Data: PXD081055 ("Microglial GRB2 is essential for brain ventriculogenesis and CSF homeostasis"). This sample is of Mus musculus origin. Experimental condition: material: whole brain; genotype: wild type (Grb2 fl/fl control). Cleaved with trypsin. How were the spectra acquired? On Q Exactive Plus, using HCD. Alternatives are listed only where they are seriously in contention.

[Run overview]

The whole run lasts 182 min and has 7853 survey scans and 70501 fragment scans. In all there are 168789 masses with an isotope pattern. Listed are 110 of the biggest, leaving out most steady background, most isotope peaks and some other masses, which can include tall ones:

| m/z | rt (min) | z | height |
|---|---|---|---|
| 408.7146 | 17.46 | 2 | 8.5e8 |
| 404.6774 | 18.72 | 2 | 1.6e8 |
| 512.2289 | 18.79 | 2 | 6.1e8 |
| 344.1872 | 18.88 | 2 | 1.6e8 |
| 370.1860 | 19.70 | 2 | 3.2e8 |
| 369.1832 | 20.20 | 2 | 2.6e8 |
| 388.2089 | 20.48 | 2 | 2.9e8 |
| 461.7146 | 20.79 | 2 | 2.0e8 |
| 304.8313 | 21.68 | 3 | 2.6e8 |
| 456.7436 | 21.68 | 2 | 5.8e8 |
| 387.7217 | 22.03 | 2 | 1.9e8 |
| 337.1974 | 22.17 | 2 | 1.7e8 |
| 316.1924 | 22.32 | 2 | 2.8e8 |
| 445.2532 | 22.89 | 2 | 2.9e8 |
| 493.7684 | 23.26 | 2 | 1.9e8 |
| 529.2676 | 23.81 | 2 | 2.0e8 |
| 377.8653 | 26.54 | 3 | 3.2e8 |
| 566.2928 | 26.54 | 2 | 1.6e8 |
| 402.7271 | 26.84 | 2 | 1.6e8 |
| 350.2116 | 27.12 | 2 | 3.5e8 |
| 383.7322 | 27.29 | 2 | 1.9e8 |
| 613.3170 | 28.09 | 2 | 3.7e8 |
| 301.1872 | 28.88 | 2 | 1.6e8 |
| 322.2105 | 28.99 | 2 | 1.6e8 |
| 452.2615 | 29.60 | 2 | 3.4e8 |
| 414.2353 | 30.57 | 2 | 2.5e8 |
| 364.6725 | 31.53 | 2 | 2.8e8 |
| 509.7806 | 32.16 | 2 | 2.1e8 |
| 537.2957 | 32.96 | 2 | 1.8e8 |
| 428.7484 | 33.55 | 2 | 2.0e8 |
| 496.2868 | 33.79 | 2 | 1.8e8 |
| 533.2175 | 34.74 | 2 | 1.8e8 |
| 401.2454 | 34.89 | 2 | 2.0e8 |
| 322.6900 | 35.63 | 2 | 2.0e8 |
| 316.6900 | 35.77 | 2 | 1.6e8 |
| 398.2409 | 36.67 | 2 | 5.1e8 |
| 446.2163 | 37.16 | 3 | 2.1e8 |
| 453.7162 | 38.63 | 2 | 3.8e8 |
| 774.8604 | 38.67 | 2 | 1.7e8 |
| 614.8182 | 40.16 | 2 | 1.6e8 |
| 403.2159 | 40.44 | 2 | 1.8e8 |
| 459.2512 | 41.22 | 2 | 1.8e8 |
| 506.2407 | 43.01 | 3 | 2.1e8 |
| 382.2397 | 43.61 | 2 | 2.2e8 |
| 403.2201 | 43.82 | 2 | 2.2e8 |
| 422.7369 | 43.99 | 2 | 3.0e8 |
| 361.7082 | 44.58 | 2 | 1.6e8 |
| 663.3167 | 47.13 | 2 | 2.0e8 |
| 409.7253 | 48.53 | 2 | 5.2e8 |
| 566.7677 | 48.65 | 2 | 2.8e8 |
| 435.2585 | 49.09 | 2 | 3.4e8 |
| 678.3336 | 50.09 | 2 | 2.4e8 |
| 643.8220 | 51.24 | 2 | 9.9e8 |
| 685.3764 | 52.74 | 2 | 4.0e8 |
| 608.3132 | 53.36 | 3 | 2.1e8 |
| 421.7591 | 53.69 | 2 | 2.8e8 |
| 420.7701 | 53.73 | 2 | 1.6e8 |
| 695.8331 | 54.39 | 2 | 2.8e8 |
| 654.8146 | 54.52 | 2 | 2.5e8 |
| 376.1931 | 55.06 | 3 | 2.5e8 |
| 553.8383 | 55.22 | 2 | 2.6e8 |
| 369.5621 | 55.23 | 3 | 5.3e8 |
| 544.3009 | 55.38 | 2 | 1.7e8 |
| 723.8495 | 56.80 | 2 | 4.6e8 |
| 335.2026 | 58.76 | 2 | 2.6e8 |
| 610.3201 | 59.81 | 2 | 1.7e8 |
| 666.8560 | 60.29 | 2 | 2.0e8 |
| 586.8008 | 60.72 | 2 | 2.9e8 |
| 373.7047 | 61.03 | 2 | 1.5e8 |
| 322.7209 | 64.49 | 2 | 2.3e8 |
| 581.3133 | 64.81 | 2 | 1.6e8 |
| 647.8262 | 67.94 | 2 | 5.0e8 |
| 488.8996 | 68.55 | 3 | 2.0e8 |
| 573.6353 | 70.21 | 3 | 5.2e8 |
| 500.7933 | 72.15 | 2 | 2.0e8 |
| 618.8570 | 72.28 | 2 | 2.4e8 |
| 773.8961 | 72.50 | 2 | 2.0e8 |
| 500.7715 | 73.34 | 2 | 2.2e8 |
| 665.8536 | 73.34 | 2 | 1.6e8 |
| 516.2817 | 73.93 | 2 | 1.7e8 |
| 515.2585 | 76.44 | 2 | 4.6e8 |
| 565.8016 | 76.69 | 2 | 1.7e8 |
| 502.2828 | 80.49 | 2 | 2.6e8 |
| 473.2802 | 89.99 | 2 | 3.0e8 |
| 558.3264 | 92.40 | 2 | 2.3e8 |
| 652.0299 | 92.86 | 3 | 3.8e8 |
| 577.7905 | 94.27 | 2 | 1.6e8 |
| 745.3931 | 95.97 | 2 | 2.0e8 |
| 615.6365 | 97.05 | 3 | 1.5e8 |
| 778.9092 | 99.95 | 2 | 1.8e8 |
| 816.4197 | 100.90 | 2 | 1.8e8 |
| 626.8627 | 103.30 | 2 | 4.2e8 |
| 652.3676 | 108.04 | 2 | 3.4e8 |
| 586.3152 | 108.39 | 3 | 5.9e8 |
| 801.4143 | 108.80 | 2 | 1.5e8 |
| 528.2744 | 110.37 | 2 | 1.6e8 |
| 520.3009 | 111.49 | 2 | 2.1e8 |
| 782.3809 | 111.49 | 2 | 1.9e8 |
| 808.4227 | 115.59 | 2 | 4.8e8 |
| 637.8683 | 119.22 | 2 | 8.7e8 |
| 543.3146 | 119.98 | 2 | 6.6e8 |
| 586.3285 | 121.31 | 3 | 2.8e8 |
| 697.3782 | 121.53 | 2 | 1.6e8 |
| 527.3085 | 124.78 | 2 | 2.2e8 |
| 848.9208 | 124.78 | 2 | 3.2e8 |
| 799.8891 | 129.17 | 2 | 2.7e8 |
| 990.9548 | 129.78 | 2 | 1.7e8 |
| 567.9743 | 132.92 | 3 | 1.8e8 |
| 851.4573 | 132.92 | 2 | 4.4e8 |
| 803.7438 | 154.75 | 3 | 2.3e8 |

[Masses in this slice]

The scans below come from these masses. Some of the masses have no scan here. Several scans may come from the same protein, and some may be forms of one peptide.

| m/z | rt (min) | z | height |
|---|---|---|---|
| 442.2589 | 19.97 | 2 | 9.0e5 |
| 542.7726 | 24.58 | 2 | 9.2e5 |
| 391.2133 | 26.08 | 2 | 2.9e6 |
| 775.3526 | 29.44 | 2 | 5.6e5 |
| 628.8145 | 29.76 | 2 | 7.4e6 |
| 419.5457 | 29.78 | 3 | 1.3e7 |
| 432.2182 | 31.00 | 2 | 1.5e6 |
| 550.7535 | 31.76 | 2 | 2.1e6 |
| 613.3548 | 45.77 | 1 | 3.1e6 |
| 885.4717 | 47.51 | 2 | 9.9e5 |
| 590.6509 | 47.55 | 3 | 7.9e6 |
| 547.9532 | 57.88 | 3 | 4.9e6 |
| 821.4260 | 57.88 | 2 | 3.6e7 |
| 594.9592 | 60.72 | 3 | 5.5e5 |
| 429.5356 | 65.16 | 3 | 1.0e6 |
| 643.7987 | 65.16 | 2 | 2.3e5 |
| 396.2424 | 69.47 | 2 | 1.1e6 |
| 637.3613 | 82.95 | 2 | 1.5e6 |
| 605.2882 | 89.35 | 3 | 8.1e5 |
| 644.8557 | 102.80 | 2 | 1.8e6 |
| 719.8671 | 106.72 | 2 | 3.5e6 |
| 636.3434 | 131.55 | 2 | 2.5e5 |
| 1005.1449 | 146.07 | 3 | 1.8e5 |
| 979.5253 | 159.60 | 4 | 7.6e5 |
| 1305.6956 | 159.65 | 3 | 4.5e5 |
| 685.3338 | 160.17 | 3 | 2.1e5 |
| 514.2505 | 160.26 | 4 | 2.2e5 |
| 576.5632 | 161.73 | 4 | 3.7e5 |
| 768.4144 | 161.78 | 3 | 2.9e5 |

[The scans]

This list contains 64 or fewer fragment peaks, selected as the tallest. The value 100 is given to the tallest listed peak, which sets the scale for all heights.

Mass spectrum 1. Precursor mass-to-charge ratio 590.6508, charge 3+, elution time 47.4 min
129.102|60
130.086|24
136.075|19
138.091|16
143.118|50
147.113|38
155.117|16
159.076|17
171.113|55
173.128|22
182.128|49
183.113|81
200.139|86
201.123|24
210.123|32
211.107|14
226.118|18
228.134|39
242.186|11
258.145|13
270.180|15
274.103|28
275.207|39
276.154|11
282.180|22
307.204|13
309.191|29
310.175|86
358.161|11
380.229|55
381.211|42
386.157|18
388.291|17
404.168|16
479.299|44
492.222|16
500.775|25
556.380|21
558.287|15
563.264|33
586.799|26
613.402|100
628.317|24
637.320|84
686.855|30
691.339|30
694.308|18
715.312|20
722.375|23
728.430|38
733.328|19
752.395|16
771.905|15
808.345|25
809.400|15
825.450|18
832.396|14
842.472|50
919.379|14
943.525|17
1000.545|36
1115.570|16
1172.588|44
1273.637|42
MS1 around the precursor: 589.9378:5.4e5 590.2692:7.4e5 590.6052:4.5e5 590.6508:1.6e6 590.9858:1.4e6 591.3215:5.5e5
Peak labels: 129.102 -> y(1)-H2O, 130.086 -> y(1)-NH3, 143.118 -> VA-CO internal, 147.113 -> y(1), 159.076 -> TG internal, 171.113 -> VA internal, 173.128 -> VT-CO internal, 183.113 -> VT-H2O internal, 200.139 -> a(2), 201.123 -> VT internal, 210.123 -> b(2)-H2O, 211.107 -> b(2)-NH3, 226.118 -> GPA internal, 228.134 -> b(2), 242.186 -> LK internal, 258.145 -> VTG internal, 270.180 -> y(5)-NH3²⁺, 274.103 -> TGD internal, 275.207 -> y(2), 282.180 -> PAL internal, 307.204 -> y(6)²⁺, 309.191 -> b(3)-H2O, 310.175 -> b(3)-NH3, 380.229 -> b(4)-H2O, 381.211 -> b(4)-NH3, 388.291 -> y(3), 479.299 -> b(5)-H2O, 500.775 -> y(10)²⁺, 556.380 -> y(5), 558.287 -> y(11)²⁺, 586.799 -> y(12)²⁺, 613.402 -> y(6), 628.317 -> y(13)-H2O²⁺, 637.320 -> y(13)²⁺, 686.855 -> y(14)²⁺, 722.375 -> y(15)²⁺, 728.430 -> y(7), 752.395 -> b(8)-H2O, 771.905 -> y(16)²⁺, 825.450 -> y(8)-NH3, 842.472 -> y(8), 943.525 -> y(9), 1000.545 -> y(10), 1115.570 -> y(11), 1172.588 -> y(12), 1273.637 -> y(13)
Proposed peptides:
  QVVAVTGDGTNDGPALKK (prob. 99%)
Looks chimeric with: EHHLSEVQNMASEEK [z=3] - 276.154 -> y(2), 404.168 -> b(3), 563.264 -> y(5), 694.308 -> y(6), 733.328 -> b(6), 808.345 -> y(7), 832.396 -> b(7)

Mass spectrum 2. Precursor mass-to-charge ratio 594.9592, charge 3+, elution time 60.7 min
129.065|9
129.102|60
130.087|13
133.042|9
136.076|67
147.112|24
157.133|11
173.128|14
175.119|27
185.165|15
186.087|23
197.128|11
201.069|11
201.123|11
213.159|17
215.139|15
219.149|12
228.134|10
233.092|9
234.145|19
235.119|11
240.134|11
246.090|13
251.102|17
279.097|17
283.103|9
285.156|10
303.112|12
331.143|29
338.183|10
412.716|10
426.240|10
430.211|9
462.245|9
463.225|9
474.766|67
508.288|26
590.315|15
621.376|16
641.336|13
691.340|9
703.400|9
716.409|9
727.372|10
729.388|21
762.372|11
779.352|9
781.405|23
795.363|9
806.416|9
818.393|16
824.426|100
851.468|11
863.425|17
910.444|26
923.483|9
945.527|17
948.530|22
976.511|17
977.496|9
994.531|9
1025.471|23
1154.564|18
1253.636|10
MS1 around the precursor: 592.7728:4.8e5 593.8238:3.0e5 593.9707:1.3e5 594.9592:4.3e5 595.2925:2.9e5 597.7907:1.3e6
Peak labels: 129.102 -> y(1)-H2O, 130.087 -> y(1)-NH3, 133.042 -> Imm-C(cam), 147.112 -> y(1), 234.145 -> y(2), 246.090 -> b(2), 285.156 -> GQV internal, 303.112 -> b(3), 331.143 -> VC(+57.02)A internal, 412.716 -> y(7)²⁺, 430.211 -> VVC(+57.02)A internal, 462.245 -> y(8)²⁺, 590.315 -> y(5), 727.372 -> y(6), 806.416 -> y(7)-H2O, 824.426 -> y(7), 976.511 -> y(9)-H2O, 977.496 -> y(9)-NH3, 994.531 -> y(9), 1154.564 -> y(10), 1253.636 -> y(11)
Proposed peptides:
  MNGQVVC(+57.02)AVPHNLESK (prob. 99%)

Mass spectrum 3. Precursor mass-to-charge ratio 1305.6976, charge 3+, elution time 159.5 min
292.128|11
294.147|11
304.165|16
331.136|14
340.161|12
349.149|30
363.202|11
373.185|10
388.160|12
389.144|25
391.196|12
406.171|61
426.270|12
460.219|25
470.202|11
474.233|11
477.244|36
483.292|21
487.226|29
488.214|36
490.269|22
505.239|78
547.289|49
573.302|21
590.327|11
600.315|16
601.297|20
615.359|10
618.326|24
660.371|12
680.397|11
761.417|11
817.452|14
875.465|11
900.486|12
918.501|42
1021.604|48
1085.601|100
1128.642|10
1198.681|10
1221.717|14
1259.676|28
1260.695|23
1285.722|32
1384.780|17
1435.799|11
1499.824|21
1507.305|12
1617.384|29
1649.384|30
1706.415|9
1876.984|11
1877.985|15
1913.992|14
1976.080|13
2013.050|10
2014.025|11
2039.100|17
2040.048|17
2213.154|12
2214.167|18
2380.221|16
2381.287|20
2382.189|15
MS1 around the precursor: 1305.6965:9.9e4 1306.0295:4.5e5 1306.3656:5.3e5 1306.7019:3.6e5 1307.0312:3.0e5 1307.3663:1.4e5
Peak labels: 292.128 -> SFG internal, 294.147 -> y(2), 304.165 -> FGV internal, 331.136 -> b(3)-H2O, 340.161 -> PNQ internal, 349.149 -> b(3), 388.160 -> b(4)-H2O, 389.144 -> b(4)-NH3, 391.196 -> SFGV internal, 406.171 -> b(4), 426.270 -> y(4)-CH4SO, 477.244 -> a(5), 483.292 -> y(5)-CH4SO, 487.226 -> b(5)-H2O, 488.214 -> b(5)-NH3, 490.269 -> y(4), 505.239 -> b(5), 547.289 -> y(5), 590.327 -> a(6), 600.315 -> b(6)-H2O, 601.297 -> b(6)-NH3, 618.326 -> b(6), 660.371 -> y(6), 761.417 -> y(7), 875.465 -> y(8), 1021.604 -> y(10)-CH4SO, 1085.601 -> y(10), 1198.681 -> y(11), 1221.717 -> y(12)-CH4SO, 1285.722 -> y(12), 1384.780 -> y(13), 1499.824 -> y(14), 1617.384 -> y(31)-CH4SO²⁺, 1649.384 -> y(31)²⁺, 1876.984 -> b(18), 1877.985 -> b(18) iso1, 2039.100 -> y(19), 2380.221 -> y(22)
Proposed peptides:
  NSFGVIPSTPLAIHTPLMPNQSIDVSLPLNTLGPVM(+15.99)K (prob. 90%)

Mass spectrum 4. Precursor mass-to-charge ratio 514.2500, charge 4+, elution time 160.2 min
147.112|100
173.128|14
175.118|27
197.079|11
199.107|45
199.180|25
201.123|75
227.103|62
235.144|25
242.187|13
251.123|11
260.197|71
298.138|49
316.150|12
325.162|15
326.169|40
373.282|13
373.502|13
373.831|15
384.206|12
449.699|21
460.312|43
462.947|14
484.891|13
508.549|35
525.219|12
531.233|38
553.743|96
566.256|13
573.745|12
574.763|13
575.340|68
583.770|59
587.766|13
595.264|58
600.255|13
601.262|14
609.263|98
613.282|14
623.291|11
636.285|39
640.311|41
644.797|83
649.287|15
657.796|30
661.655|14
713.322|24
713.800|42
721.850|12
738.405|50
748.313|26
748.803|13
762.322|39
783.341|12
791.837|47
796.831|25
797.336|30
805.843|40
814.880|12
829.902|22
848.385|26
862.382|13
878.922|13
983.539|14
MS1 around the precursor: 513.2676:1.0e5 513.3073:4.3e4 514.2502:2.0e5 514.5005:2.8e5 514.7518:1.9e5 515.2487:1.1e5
Peak labels: 147.112 -> y(1), 242.187 -> y(2)-H2O, 260.197 -> y(2), 298.138 -> b(3), 316.150 -> EVS internal, 326.169 -> PEV internal, 373.282 -> y(3), 460.312 -> y(4), 574.763 -> y(9)-H2O²⁺, 583.770 -> y(9)²⁺, 595.264 -> b(6)-NH3, 613.282 -> y(5), 640.311 -> y(10)²⁺, 713.322 -> y(11)-NH3²⁺, 721.850 -> y(11)²⁺, 878.922 -> y(14)²⁺
Proposed peptides:
  APEVSQYIYQVYDSILK + a calcium ion in place of two protons (+37.947 Da) (site open) (prob. 90%)

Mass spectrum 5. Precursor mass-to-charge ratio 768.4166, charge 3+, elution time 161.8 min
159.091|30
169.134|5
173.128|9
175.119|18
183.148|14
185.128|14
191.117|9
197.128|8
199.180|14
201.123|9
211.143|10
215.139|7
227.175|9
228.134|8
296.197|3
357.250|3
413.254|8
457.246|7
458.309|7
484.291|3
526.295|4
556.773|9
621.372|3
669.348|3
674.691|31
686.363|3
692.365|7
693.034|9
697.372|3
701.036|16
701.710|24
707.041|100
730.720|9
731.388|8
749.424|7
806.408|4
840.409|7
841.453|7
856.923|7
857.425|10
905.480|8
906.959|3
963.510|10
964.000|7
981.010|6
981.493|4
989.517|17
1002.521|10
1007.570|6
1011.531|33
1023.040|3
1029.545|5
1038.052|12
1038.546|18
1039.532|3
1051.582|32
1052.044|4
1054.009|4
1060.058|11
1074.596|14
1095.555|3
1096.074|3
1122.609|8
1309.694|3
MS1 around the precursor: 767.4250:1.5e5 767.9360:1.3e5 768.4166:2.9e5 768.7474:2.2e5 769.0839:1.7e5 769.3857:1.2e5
Peak labels: 175.119 -> y(1), 185.128 -> b(2), 458.309 -> y(4), 621.372 -> y(5), 674.691 -> y(18)³⁺, 707.041 -> y(19)³⁺, 730.720 -> y(20)³⁺, 749.424 -> y(6), 806.408 -> y(14)²⁺, 856.923 -> y(15)²⁺, 857.425 -> y(15)²⁺ iso1, 1002.521 -> y(18)-H2O²⁺, 1011.531 -> y(18)²⁺, 1060.058 -> y(19)²⁺, 1074.596 -> y(9)
Proposed peptides:
  LAPPLVTLLSGEPEVQYVALR, carrying a calcium ion in place of two protons (+37.947 Da) at an undetermined site (prob. 40%)

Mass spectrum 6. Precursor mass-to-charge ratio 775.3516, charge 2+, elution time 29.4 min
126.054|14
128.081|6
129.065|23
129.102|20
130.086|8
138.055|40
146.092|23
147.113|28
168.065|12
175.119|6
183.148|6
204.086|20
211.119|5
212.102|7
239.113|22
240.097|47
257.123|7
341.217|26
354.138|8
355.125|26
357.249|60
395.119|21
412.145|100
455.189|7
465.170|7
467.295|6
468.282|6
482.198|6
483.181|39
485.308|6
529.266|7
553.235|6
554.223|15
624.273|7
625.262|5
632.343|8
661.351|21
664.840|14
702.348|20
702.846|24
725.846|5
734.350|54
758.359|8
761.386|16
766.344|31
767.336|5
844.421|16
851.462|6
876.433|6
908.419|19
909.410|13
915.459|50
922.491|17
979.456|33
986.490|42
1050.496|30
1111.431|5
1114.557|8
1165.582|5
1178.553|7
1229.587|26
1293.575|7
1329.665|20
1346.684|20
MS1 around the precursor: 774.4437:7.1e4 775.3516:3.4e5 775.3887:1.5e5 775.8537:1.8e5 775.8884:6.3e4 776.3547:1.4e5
Peak labels: 129.065 -> GA internal, 129.102 -> y(1)-H2O, 130.086 -> y(1)-NH3, 147.113 -> y(1), 239.113 -> b(2)-H2O, 240.097 -> b(2)-NH3, 257.123 -> b(2), 354.138 -> b(3)-H2O, 355.125 -> b(3)-NH3, 357.249 -> y(3), 412.145 -> b(4)-NH3, 467.295 -> y(4)-H2O, 468.282 -> y(4)-NH3, 482.198 -> b(5)-H2O, 483.181 -> b(5)-NH3, 485.308 -> y(4), 553.235 -> b(6)-H2O, 554.223 -> b(6)-NH3, 624.273 -> b(7)-H2O, 625.262 -> b(7)-NH3, 632.343 -> y(5), 761.386 -> y(6), 766.344 -> precursor-H2O²⁺, 844.421 -> y(7)-CH4SO, 908.419 -> y(7), 915.459 -> y(8)-CH4SO, 979.456 -> y(8), 986.490 -> y(9)-CH4SO, 1050.496 -> y(9), 1114.557 -> y(11)-CH4SO, 1178.553 -> y(11), 1229.587 -> y(12)-CH4SO, 1293.575 -> y(12)
Proposed peptides:
  QQDGAAAM(+15.99)EM(+15.99)QPLK (prob. 99%)

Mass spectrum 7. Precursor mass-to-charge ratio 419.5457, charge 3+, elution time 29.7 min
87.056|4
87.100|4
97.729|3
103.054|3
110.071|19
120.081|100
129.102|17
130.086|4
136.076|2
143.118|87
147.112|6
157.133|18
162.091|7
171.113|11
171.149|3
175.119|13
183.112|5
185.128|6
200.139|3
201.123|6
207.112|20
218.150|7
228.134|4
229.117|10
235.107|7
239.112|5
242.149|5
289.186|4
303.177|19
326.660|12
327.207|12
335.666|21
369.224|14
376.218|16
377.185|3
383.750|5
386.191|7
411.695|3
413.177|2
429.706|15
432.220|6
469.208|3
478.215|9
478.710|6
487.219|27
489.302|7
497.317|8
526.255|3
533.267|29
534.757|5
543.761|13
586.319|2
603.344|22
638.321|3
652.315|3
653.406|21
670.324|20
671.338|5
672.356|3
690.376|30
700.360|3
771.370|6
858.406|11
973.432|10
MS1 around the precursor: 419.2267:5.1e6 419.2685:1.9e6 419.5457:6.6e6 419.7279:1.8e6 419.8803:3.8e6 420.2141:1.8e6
Peak labels: 110.071 -> Imm-H, 143.118 -> a(2), 171.113 -> b(2), 175.119 -> y(1), 201.123 -> ID-CO internal, 229.117 -> ID internal, 239.112 -> TH internal, 303.177 -> y(2), 326.660 -> y(5)-H2O²⁺, 335.666 -> y(5)²⁺, 377.185 -> y(6)-H2O²⁺, 386.191 -> y(6)²⁺, 429.706 -> y(7)²⁺, 432.220 -> y(3), 478.215 -> y(8)-H2O²⁺, 478.710 -> y(8)-NH3²⁺, 487.219 -> y(8)²⁺, 533.267 -> y(4), 534.757 -> y(9)-H2O²⁺, 543.761 -> y(9)²⁺, 652.315 -> y(5)-H2O, 670.324 -> y(5), 771.370 -> y(6), 858.406 -> y(7), 973.432 -> y(8)
Proposed peptides:
  GIIDSTHTEQR (prob. 99%)
Looks chimeric with: FSNISAAK [z=2] - 147.112 -> y(1), 218.150 -> y(2), 235.107 -> b(2), 289.186 -> y(3), 376.218 -> y(4), 489.302 -> y(5), 603.344 -> y(6), 690.376 -> y(7)

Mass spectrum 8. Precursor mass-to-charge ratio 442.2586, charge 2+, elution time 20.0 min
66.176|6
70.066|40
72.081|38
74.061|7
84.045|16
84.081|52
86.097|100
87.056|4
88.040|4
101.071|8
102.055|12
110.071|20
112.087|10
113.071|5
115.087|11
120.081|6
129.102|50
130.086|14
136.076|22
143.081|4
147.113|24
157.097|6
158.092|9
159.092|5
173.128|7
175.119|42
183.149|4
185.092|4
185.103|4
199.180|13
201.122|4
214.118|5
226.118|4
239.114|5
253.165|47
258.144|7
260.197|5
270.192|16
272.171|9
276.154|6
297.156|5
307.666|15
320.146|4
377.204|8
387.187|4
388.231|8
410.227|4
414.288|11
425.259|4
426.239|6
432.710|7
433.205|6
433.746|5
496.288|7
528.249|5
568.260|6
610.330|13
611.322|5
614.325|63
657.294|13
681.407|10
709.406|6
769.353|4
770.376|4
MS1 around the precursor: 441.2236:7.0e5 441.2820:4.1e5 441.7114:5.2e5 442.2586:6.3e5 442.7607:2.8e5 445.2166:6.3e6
Peak labels: 70.066 -> Imm-P, 72.081 -> Imm-V, 84.045 -> Imm-E-H2O, 86.097 -> Imm-L/I, 87.056 -> Imm-N, 102.055 -> Imm-E, 112.087 -> Imm-R-NH3, 158.092 -> y(1)-NH3, 175.119 -> y(1), 214.118 -> NV internal, 253.165 -> b(2)-NH3, 270.192 -> b(2), 297.156 -> b(5)-NH3²⁺, 307.666 -> y(5)²⁺, 377.204 -> y(6)-NH3²⁺, 388.231 -> y(3), 433.746 -> precursor-NH3²⁺, 496.288 -> b(4), 610.330 -> b(5), 614.325 -> y(5)
Proposed peptides:
  LRPENVR (prob. 95%)

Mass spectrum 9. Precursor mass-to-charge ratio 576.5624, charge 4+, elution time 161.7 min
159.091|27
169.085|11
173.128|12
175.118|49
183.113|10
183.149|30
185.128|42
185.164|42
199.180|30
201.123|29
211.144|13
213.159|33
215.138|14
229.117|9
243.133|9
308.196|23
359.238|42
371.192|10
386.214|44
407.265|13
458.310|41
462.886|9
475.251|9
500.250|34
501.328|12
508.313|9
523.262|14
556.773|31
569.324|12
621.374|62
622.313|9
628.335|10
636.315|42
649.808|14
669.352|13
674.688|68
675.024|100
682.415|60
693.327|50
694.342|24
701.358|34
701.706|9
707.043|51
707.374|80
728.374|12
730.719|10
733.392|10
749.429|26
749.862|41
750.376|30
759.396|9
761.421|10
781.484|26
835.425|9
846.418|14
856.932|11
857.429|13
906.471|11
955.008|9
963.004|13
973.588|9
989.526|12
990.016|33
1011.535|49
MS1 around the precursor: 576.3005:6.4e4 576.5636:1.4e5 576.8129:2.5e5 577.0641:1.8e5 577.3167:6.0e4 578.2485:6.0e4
Peak labels: 175.118 -> y(1), 185.128 -> b(2), 308.196 -> PPL internal, 359.238 -> y(3), 407.265 -> PPLV internal, 458.310 -> y(4), 508.313 -> PPLVT internal, 556.773 -> y(9)²⁺, 621.374 -> y(5), 649.808 -> y(11)²⁺, 693.327 -> y(12)²⁺, 749.429 -> y(6), 749.862 -> y(13)²⁺, 856.932 -> y(15)²⁺, 857.429 -> y(15)²⁺ iso1, 906.471 -> y(16)²⁺, 963.004 -> y(17)²⁺, 1011.535 -> y(18)²⁺
Proposed peptides:
  LAPPLVTLLSGEPEVQYVALR with a calcium ion in place of two protons (+37.947 Da) (unlocalised) (prob. 90%)

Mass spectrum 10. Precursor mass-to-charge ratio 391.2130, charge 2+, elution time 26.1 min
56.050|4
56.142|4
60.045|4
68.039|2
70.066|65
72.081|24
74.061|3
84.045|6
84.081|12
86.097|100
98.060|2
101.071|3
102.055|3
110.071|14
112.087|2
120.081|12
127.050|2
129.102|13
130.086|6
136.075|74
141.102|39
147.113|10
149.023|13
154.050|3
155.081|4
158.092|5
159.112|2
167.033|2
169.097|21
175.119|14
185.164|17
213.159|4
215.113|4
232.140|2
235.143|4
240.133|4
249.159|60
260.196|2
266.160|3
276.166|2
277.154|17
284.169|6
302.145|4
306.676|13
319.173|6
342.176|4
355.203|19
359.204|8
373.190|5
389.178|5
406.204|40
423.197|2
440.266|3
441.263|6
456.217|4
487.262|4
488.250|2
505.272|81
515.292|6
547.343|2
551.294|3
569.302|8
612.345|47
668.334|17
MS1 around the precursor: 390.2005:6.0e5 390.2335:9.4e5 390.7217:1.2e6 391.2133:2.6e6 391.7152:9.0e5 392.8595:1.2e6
Peak labels: 60.045 -> Imm-S, 72.081 -> Imm-V, 86.097 -> Imm-L/I, 112.087 -> Imm-R-NH3, 136.075 -> Imm-Y, 158.092 -> y(1)-NH3, 175.119 -> y(1), 215.113 -> y(2)-NH3, 232.140 -> y(2), 249.159 -> a(2), 277.154 -> b(2), 302.145 -> y(3)-NH3, 319.173 -> y(3), 389.178 -> y(4)-NH3, 406.204 -> y(4), 487.262 -> y(5)-H2O, 488.250 -> y(5)-NH3, 505.272 -> y(5), 668.334 -> y(6)
Proposed peptides:
  LYVSSGR (prob. 98%)

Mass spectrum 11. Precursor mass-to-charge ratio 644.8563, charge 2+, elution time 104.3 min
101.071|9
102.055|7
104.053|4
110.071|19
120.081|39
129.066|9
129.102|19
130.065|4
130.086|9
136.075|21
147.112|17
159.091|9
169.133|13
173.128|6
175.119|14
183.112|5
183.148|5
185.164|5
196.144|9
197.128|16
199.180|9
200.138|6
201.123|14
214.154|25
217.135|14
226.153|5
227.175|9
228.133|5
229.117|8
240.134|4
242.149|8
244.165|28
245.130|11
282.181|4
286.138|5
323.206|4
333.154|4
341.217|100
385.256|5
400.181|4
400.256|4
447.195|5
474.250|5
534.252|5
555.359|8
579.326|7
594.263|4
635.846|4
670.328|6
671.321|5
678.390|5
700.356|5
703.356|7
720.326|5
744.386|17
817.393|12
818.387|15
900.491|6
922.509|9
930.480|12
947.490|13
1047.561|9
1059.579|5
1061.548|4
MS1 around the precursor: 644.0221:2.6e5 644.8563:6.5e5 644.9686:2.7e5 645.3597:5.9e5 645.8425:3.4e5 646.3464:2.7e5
Peak labels: 101.071 -> a(1), 120.081 -> Imm-F, 129.102 -> y(1)-H2O, 130.086 -> y(1)-NH3, 147.112 -> y(1), 214.154 -> a(2), 226.153 -> y(2)-H2O, 242.149 -> b(2), 244.165 -> y(2), 323.206 -> y(3)-H2O, 333.154 -> FGQ internal, 341.217 -> y(3), 447.195 -> FGQN internal, 635.846 -> precursor-H2O²⁺, 670.328 -> b(6)-H2O, 817.393 -> b(7)-H2O, 818.387 -> b(7)-NH3, 900.491 -> y(8), 930.480 -> b(8)-H2O, 1047.561 -> y(9)
Proposed peptides:
  QIFGQNFIPPK (prob. 99%)

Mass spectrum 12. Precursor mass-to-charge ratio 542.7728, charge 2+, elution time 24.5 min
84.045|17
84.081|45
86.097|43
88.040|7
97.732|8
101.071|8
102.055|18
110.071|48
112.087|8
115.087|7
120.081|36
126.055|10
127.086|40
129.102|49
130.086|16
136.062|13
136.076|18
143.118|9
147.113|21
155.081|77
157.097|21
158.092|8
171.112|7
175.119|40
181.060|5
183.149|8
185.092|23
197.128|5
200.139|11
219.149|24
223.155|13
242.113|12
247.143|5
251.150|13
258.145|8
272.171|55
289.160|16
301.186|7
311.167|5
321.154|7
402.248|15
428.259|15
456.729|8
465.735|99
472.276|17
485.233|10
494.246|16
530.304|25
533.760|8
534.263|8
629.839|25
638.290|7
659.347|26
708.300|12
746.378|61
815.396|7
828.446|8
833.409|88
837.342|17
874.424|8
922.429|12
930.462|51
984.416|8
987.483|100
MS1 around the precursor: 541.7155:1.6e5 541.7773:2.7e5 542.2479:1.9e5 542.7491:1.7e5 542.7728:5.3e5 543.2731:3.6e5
Peak labels: 84.045 -> Imm-E-H2O, 86.097 -> Imm-L/I, 101.071 -> Imm-Q, 102.055 -> Imm-E, 112.087 -> Imm-R-NH3, 127.086 -> a(2), 155.081 -> b(2), 157.097 -> PS-CO internal, 158.092 -> y(1)-NH3, 175.119 -> y(1), 185.092 -> PS internal, 242.113 -> GPS internal, 289.160 -> y(2), 321.154 -> b(4)-H2O, 402.248 -> y(3), 456.729 -> y(8)-H2O²⁺, 465.735 -> y(8)²⁺, 485.233 -> EQLN internal, 494.246 -> y(9)²⁺, 530.304 -> y(4), 534.263 -> precursor-NH3²⁺, 659.347 -> y(5), 746.378 -> y(6), 815.396 -> y(7)-H2O, 833.409 -> y(7), 930.462 -> y(8), 987.483 -> y(9)
Proposed peptides:
  PGPSSEQLNR (prob. 99%)

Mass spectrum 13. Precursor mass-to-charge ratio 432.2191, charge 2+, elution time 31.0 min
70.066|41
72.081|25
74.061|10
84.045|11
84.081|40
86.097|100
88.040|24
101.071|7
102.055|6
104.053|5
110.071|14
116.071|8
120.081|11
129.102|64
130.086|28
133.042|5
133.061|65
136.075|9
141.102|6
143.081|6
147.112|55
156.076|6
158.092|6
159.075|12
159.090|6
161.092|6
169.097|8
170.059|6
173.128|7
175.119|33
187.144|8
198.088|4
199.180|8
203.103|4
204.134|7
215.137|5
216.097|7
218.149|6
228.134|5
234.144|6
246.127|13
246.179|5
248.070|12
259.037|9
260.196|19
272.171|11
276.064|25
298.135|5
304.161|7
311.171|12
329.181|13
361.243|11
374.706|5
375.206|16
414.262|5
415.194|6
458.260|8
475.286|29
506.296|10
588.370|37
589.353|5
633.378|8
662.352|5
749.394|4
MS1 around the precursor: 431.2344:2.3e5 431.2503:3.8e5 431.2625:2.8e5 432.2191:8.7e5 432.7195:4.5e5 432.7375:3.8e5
Peak labels: 74.061 -> Imm-T, 84.081 -> Imm-K-NH3, 86.097 -> Imm-L/I, 88.040 -> a(1), 129.102 -> y(1)-H2O, 130.086 -> y(1)-NH3, 133.042 -> Imm-C(cam), 147.112 -> y(1), 248.070 -> a(2), 260.196 -> y(2), 276.064 -> b(2), 311.171 -> INT-H2O internal, 329.181 -> INT internal, 361.243 -> y(3), 374.706 -> y(6)²⁺, 458.260 -> y(4)-NH3, 475.286 -> y(4), 588.370 -> y(5)
Proposed peptides:
  DC(+57.02)INTIK (prob. 99%)

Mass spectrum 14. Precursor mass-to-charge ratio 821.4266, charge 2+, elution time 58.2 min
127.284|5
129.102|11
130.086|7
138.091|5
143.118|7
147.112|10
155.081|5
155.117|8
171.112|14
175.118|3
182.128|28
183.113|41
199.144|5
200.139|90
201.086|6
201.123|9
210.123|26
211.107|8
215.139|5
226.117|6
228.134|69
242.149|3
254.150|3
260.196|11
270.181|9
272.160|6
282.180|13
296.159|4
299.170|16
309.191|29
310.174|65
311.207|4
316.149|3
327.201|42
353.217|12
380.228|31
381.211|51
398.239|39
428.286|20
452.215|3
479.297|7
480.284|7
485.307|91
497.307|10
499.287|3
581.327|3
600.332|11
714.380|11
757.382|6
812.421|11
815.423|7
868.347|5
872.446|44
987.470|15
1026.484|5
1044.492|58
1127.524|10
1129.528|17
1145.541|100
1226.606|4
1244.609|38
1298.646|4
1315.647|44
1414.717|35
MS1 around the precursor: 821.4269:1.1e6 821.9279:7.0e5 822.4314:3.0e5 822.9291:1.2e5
Relative to scan 1, the neutral mass is about 128.09 Da lighter. The peaks in common include scan 1's b(2) and y(1). Moved by the same mass: that scan's y(3) to 260.196 (y(2) here), y(5) to 428.286 (y(4) here), y(6) to 485.307 (y(5) here), y(7) to 600.332 (y(6) here), y(8) to 714.380 (y(7) here).
Peak labels: 129.102 -> y(1)-H2O, 130.086 -> y(1)-NH3, 143.118 -> VA-CO internal, 147.112 -> y(1), 155.081 -> GP internal, 171.112 -> VA internal, 183.113 -> VT-H2O internal, 199.144 -> VV internal, 200.139 -> a(2), 201.123 -> VT internal, 210.123 -> b(2)-H2O, 211.107 -> b(2)-NH3, 226.117 -> GPA internal, 228.134 -> b(2), 254.150 -> AVT-H2O internal, 260.196 -> y(2), 270.181 -> VVA internal, 272.160 -> AVT internal, 282.180 -> PAL internal, 309.191 -> b(3)-H2O, 310.174 -> b(3)-NH3, 327.201 -> b(3), 380.228 -> b(4)-H2O, 381.211 -> b(4)-NH3, 398.239 -> b(4), 428.286 -> y(4), 479.297 -> b(5)-H2O, 480.284 -> b(5)-NH3, 485.307 -> y(5), 497.307 -> b(5), 581.327 -> b(6)-NH3, 600.332 -> y(6), 714.380 -> y(7), 812.421 -> precursor-H2O²⁺, 815.423 -> y(8), 872.446 -> y(9), 987.470 -> y(10), 1026.484 -> y(11)-H2O, 1044.492 -> y(11), 1127.524 -> y(12)-H2O, 1145.541 -> y(12), 1226.606 -> y(13)-H2O, 1244.609 -> y(13), 1315.647 -> y(14), 1414.717 -> y(15)
Proposed peptides:
  QVVAVTGDGTNDGPALK (prob. 99%)

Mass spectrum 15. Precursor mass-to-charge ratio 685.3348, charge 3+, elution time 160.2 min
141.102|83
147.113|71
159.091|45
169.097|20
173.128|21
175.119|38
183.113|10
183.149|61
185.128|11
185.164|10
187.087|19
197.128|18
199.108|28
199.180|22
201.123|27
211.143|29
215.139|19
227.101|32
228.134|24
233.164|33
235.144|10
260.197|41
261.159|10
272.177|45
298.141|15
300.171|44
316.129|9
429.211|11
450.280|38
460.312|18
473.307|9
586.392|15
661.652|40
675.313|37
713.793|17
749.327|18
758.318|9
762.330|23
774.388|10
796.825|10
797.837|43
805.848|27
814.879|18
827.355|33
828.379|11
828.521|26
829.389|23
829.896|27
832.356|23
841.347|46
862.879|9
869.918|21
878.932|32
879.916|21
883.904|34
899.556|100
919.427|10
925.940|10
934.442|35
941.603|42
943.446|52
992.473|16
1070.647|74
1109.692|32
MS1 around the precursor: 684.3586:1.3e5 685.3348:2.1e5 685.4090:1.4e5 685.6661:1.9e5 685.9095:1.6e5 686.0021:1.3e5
Peak labels: 141.102 -> a(2), 147.113 -> y(1), 169.097 -> b(2), 260.197 -> y(2), 298.141 -> b(3), 429.211 -> y(7)-H2O²⁺, 460.312 -> y(4), 661.652 -> y(16)³⁺, 829.389 -> y(13)²⁺, 829.896 -> y(13)²⁺ iso1, 869.918 -> y(14)-H2O²⁺, 878.932 -> y(14)²⁺, 934.442 -> y(15)-H2O²⁺, 943.446 -> y(15)²⁺
Proposed peptides:
  APEVSQYIYQVYDSILK with a potassium ion in place of a proton (+37.956 Da) (unlocalised) (prob. 35%)

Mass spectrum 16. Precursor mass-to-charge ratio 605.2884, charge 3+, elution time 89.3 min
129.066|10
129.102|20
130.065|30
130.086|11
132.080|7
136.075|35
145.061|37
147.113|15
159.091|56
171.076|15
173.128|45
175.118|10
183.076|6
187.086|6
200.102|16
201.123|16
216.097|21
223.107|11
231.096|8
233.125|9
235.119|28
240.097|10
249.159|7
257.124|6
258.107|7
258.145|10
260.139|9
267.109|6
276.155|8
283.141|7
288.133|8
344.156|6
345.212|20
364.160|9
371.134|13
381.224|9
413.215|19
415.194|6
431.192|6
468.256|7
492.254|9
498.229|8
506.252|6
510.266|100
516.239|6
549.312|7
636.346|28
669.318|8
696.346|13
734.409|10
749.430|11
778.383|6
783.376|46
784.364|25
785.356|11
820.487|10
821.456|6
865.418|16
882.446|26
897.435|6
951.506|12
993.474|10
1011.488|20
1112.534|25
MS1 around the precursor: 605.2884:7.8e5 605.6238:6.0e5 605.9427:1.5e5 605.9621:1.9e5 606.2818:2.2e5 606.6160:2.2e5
Peak labels: 129.066 -> GA internal, 129.102 -> y(1)-H2O, 130.086 -> y(1)-NH3, 145.061 -> b(2), 147.113 -> y(1), 159.091 -> Imm-W, 200.102 -> AQ internal, 216.097 -> b(3), 231.096 -> TE internal, 235.119 -> PH internal, 257.124 -> GAQ internal, 258.145 -> y(2)-H2O, 260.139 -> TW-CO internal, 267.109 -> HE internal, 276.155 -> y(2), 288.133 -> TW internal, 344.156 -> b(4), 364.160 -> PHE internal, 413.215 -> y(3), 415.194 -> b(5), 492.254 -> y(4)-H2O, 498.229 -> b(6)-H2O, 506.252 -> y(8)²⁺, 510.266 -> y(4), 516.239 -> b(6), 696.346 -> y(5), 783.376 -> y(6), 785.356 -> b(8)-H2O, 865.418 -> y(7)-NH3, 882.446 -> y(7), 993.474 -> y(8)-H2O, 1011.488 -> y(8), 1112.534 -> y(9)
Proposed peptides:
  SGAQATWTEVSWPHEK (prob. 99%)

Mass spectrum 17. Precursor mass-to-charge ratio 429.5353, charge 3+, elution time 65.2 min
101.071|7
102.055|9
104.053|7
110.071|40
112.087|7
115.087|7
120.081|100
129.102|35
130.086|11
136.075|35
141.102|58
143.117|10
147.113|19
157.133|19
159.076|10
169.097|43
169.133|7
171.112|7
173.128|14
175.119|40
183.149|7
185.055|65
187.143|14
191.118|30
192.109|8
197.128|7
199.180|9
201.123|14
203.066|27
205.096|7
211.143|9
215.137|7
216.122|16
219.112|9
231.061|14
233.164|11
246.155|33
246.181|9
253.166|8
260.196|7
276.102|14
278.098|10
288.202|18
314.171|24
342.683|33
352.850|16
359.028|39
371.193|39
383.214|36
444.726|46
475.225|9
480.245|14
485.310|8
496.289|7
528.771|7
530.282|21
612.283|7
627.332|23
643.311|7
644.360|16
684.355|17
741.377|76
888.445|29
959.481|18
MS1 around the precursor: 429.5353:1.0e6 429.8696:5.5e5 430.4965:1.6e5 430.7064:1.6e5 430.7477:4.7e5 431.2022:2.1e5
Peak labels: 110.071 -> Imm-H, 112.087 -> Imm-R-NH3, 120.081 -> Imm-F, 141.102 -> PA-CO internal, 169.097 -> PA internal, 175.119 -> y(1), 191.118 -> AF-CO internal, 192.109 -> y(3)²⁺, 203.066 -> a(2), 205.096 -> FG internal, 219.112 -> AF internal, 231.061 -> b(2), 246.155 -> y(2), 314.171 -> y(5)²⁺, 342.683 -> y(6)²⁺, 352.850 -> y(10)³⁺, 371.193 -> y(7)²⁺, 383.214 -> y(3), 444.726 -> y(8)²⁺, 480.245 -> y(9)²⁺, 528.771 -> y(10)²⁺, 530.282 -> y(4), 627.332 -> y(5), 684.355 -> y(6), 741.377 -> y(7), 888.445 -> y(8), 959.481 -> y(9)
Proposed peptides:
  DDPAFGGPFHAR (prob. 99%)

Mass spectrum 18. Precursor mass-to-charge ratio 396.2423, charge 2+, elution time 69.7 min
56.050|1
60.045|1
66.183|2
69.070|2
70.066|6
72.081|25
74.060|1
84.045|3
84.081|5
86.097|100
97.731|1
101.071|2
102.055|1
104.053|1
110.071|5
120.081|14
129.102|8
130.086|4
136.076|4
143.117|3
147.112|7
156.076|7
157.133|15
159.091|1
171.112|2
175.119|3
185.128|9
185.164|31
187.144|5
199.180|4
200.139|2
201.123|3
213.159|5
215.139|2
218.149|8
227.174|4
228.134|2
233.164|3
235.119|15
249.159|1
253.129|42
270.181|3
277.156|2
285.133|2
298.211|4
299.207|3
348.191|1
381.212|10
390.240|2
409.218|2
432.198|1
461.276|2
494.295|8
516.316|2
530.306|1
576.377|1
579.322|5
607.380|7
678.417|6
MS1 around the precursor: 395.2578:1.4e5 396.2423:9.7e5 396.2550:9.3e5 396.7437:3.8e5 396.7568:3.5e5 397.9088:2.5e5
Peak labels: 70.066 -> Imm-P, 72.081 -> Imm-V, 86.097 -> Imm-L/I, 110.071 -> Imm-H, 143.117 -> IG-CO internal, 156.076 -> y(1), 171.112 -> IG internal, 185.164 -> a(2), 213.159 -> b(2), 228.134 -> GLG internal, 235.119 -> y(2)-H2O, 253.129 -> y(2), 270.181 -> b(3), 409.218 -> y(4), 579.322 -> y(6)
Proposed peptides:
  VIGLGVPH (prob. 95%)

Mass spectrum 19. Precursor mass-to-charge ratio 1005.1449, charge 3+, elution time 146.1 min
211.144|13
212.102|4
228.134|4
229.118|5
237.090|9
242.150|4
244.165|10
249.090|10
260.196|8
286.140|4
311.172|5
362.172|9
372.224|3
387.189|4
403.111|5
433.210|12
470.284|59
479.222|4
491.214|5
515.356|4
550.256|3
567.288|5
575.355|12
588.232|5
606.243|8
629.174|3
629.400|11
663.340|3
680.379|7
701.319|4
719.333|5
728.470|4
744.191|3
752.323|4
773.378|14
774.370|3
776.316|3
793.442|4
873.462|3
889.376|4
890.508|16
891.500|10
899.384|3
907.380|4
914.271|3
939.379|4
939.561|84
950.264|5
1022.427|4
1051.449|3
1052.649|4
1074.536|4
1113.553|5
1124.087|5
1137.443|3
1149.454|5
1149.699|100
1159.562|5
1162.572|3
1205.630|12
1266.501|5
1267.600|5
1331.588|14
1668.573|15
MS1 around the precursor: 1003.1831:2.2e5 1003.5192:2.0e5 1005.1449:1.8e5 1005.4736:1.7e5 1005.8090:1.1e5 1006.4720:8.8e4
Peak labels: 211.144 -> PL internal, 212.102 -> PN internal, 229.118 -> DL internal, 249.090 -> b(2), 260.196 -> y(2), 286.140 -> DLG internal, 311.172 -> PNV internal, 362.172 -> b(3), 403.111 -> GDDD internal, 470.284 -> y(9)²⁺, 491.214 -> b(4), 515.356 -> y(5), 567.288 -> PNVNAA internal, 575.355 -> y(11)²⁺, 588.232 -> b(5)-H2O, 606.243 -> b(5), 629.400 -> y(6), 701.319 -> b(6)-H2O, 719.333 -> b(6), 728.470 -> y(7), 889.376 -> b(8)-H2O, 907.380 -> b(8), 939.561 -> y(9), 1022.427 -> b(9), 1052.649 -> y(10), 1137.443 -> b(10), 1149.699 -> y(11), 1266.501 -> b(11), 1668.573 -> b(15)
Proposed peptides:
  TM(+15.99)LEDLGMDDEGDDDPVPLPNVNAAILK (prob. 85%)

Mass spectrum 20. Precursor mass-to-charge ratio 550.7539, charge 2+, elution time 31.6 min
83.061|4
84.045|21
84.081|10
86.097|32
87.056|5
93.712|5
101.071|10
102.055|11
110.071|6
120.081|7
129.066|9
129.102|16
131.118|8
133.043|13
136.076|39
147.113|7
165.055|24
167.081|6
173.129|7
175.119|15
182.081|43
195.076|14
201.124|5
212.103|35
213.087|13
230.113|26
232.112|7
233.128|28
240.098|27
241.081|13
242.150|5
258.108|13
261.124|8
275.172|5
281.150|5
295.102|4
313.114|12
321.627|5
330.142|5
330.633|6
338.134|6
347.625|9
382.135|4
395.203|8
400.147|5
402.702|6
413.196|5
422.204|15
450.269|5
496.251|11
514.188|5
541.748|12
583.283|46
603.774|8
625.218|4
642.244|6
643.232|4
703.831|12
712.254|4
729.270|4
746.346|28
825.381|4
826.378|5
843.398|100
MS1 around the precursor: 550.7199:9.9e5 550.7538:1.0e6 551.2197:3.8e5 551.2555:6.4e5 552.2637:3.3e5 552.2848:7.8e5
Peak labels: 84.045 -> Imm-E-H2O, 101.071 -> a(1), 102.055 -> Imm-E, 136.076 -> Imm-Y, 175.119 -> y(1), 230.113 -> a(2), 233.128 -> PY-CO internal, 240.098 -> b(2)-H2O, 241.081 -> b(2)-NH3, 258.108 -> b(2), 261.124 -> PY internal, 338.134 -> b(3)-NH3, 395.203 -> y(3), 413.196 -> y(7)-H2O²⁺, 422.204 -> y(7)²⁺, 496.251 -> y(4), 541.748 -> precursor-H2O²⁺, 583.283 -> y(5), 746.346 -> y(6), 825.381 -> y(7)-H2O, 826.378 -> y(7)-NH3, 843.398 -> y(7)
Proposed peptides:
  QEPYSTGYR (prob. 99%)

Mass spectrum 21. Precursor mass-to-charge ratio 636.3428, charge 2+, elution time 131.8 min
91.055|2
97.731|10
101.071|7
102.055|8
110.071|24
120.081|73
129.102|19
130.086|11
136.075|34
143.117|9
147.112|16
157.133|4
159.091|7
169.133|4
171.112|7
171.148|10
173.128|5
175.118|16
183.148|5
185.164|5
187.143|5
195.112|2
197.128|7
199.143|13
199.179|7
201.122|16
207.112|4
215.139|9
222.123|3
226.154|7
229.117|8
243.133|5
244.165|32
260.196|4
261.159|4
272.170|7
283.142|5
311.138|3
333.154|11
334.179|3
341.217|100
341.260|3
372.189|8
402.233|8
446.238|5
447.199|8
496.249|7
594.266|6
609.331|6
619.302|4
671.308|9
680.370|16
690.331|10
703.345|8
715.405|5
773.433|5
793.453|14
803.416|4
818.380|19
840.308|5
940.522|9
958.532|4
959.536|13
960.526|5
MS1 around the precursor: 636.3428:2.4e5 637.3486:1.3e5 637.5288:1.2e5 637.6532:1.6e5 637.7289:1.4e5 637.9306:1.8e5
Compared with scan 11, the neutral mass is about 17.03 Da lighter. The peaks in common include that scan's y(1), y(2) and y(3).
Peak labels: 101.071 -> Imm-Q, 120.081 -> Imm-F, 129.102 -> y(1)-H2O, 130.086 -> y(1)-NH3, 147.112 -> y(1), 197.128 -> a(2), 207.112 -> b(2)-H2O, 226.154 -> y(2)-H2O, 244.165 -> y(2), 333.154 -> FGQ internal, 341.217 -> y(3), 372.189 -> b(3), 446.238 -> IFGQ internal, 447.199 -> FGQN internal, 671.308 -> b(6), 715.405 -> y(6), 818.380 -> b(7)
Proposed peptides:
  (-17.03)-QIFGQNFIPPK (prob. 99%)

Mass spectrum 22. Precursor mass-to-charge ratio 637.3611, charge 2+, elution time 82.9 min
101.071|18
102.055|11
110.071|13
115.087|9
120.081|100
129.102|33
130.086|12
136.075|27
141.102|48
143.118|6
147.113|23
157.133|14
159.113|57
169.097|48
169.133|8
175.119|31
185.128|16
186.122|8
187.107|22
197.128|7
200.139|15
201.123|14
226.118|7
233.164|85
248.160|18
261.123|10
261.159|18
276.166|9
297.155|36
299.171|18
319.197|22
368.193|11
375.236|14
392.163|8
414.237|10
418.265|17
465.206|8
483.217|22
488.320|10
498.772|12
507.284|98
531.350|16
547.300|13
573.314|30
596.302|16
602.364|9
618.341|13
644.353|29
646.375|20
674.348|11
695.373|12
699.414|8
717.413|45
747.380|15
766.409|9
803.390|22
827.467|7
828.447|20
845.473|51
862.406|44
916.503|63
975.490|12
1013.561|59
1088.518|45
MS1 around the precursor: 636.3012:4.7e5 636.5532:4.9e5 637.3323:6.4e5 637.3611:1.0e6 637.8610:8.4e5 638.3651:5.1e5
Peak labels: 101.071 -> Imm-Q, 120.081 -> Imm-F, 129.102 -> y(1)-H2O, 130.086 -> y(1)-NH3, 141.102 -> PA-CO internal, 147.113 -> y(1), 169.097 -> PA internal, 233.164 -> a(2), 248.160 -> y(2), 261.159 -> b(2), 297.155 -> PAQ internal, 319.197 -> y(3), 368.193 -> PAQA internal, 414.237 -> y(8)-H2O²⁺, 418.265 -> y(4), 483.217 -> PAQAD internal, 498.772 -> y(10)-NH3²⁺, 507.284 -> y(10)²⁺, 531.350 -> y(5), 596.302 -> PAQADI internal, 646.375 -> y(6), 717.413 -> y(7), 827.467 -> y(8)-H2O, 828.447 -> y(8)-NH3, 845.473 -> y(8), 916.503 -> y(9), 1013.561 -> y(10)
Proposed peptides:
  FLPAQADIVATK (prob. 99%)

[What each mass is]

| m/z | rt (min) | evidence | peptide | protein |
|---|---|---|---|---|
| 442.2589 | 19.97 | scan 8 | LRPENVR | Ide |
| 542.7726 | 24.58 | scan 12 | PGPSSEQLNR | Slc25a46 |
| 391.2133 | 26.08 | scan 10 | LYVSSGR | Hpx |
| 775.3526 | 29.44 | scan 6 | QQDGAAAM(+15.99)EM(+15.99)QPLK | Atp2b2 |
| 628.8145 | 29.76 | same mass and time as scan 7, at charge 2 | GIIDSTHTEQR | Atp2b2 |
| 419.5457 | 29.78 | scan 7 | GIIDSTHTEQR | Atp2b2 |
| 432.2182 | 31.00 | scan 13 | DC(+57.02)INTIK | Slc25a46 |
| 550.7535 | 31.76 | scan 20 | QEPYSTGYR | Adap1 |
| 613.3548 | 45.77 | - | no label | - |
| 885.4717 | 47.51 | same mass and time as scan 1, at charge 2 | QVVAVTGDGTNDGPALKK | Atp2b2 (or a close relative) |
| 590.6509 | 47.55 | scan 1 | QVVAVTGDGTNDGPALKK | Atp2b2 (or a close relative) |
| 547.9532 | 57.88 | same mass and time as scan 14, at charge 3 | QVVAVTGDGTNDGPALK | Atp2b2 (or a close relative) |
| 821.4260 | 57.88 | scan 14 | QVVAVTGDGTNDGPALK | Atp2b2 (or a close relative) |
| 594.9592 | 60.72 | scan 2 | MNGQVVC(+57.02)AVPHNLESK | Csde1 |
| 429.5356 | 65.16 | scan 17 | DDPAFGGPFHAR | Slc25a46 |
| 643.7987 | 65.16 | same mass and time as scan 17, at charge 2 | DDPAFGGPFHAR | Slc25a46 |
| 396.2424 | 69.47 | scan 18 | VIGLGVPH | Slc25a46 |
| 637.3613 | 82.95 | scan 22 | FLPAQADIVATK | Slc3a2 |
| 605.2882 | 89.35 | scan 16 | SGAQATWTEVSWPHEK | Hpx |
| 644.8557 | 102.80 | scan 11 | QIFGQNFIPPK | Atp2b2 |
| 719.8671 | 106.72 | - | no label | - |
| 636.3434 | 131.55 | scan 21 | (-17.03)-QIFGQNFIPPK | Atp2b2 |
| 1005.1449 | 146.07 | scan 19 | TM(+15.99)LEDLGMDDEGDDDPVPLPNVNAAILK | Skp1 |
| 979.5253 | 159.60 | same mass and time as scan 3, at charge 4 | NSFGVIPSTPLAIHTPLMPNQSIDVSLPLNTLGPVM(+15.99)K | Ap2b1 |
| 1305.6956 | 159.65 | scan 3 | NSFGVIPSTPLAIHTPLMPNQSIDVSLPLNTLGPVM(+15.99)K | Ap2b1 |
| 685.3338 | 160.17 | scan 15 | APEVSQYIYQVYDSILK with a potassium ion in place of a proton (+37.956 Da) (unlocalised) (only a guess) | Ap2b1, if the peptide is right |
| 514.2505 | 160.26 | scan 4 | APEVSQYIYQVYDSILK with a calcium ion in place of two protons (+37.947 Da) (unlocalised) | Ap2b1 |
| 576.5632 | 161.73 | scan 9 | LAPPLVTLLSGEPEVQYVALR plus a calcium ion in place of two protons (+37.947 Da), site not determined | Ap2b1 |
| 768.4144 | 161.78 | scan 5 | LAPPLVTLLSGEPEVQYVALR with a calcium ion in place of two protons (+37.947 Da); the site is not settled (only a guess) | Ap2b1, if the peptide is right |

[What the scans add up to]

- Scans 1, 6, 7, 11, 14 and 21: 5 peptides of Plasma membrane calcium-transporting ATPase 2 (Atp2b2, Q9R0K7). These scans cover residues 80-90, 305-318 and 757-785 of its 1198 residues. 2 of the peptides could also come from a close relative.
- Scans 3, 4 and 9: 3 peptides of AP-2 complex subunit beta (Ap2b1, Q9DBG3). These scans cover residues 284-304, 760-796 and 920-936 of its 937 residues. Scans 5 and 15 may belong here too.
- Scans 10 and 16: 2 peptides of Hemopexin (Hpx, Q91X72). These scans cover residues 370-376 and 385-400 of its 460 residues.
- Scans 12, 13, 17 and 18: 4 peptides of Mitochondrial outer membrane protein SLC25A46 (Slc25a46, Q9CQS4). These scans cover residues 20-31, 90-99, 247-254 and 371-377 of its 418 residues.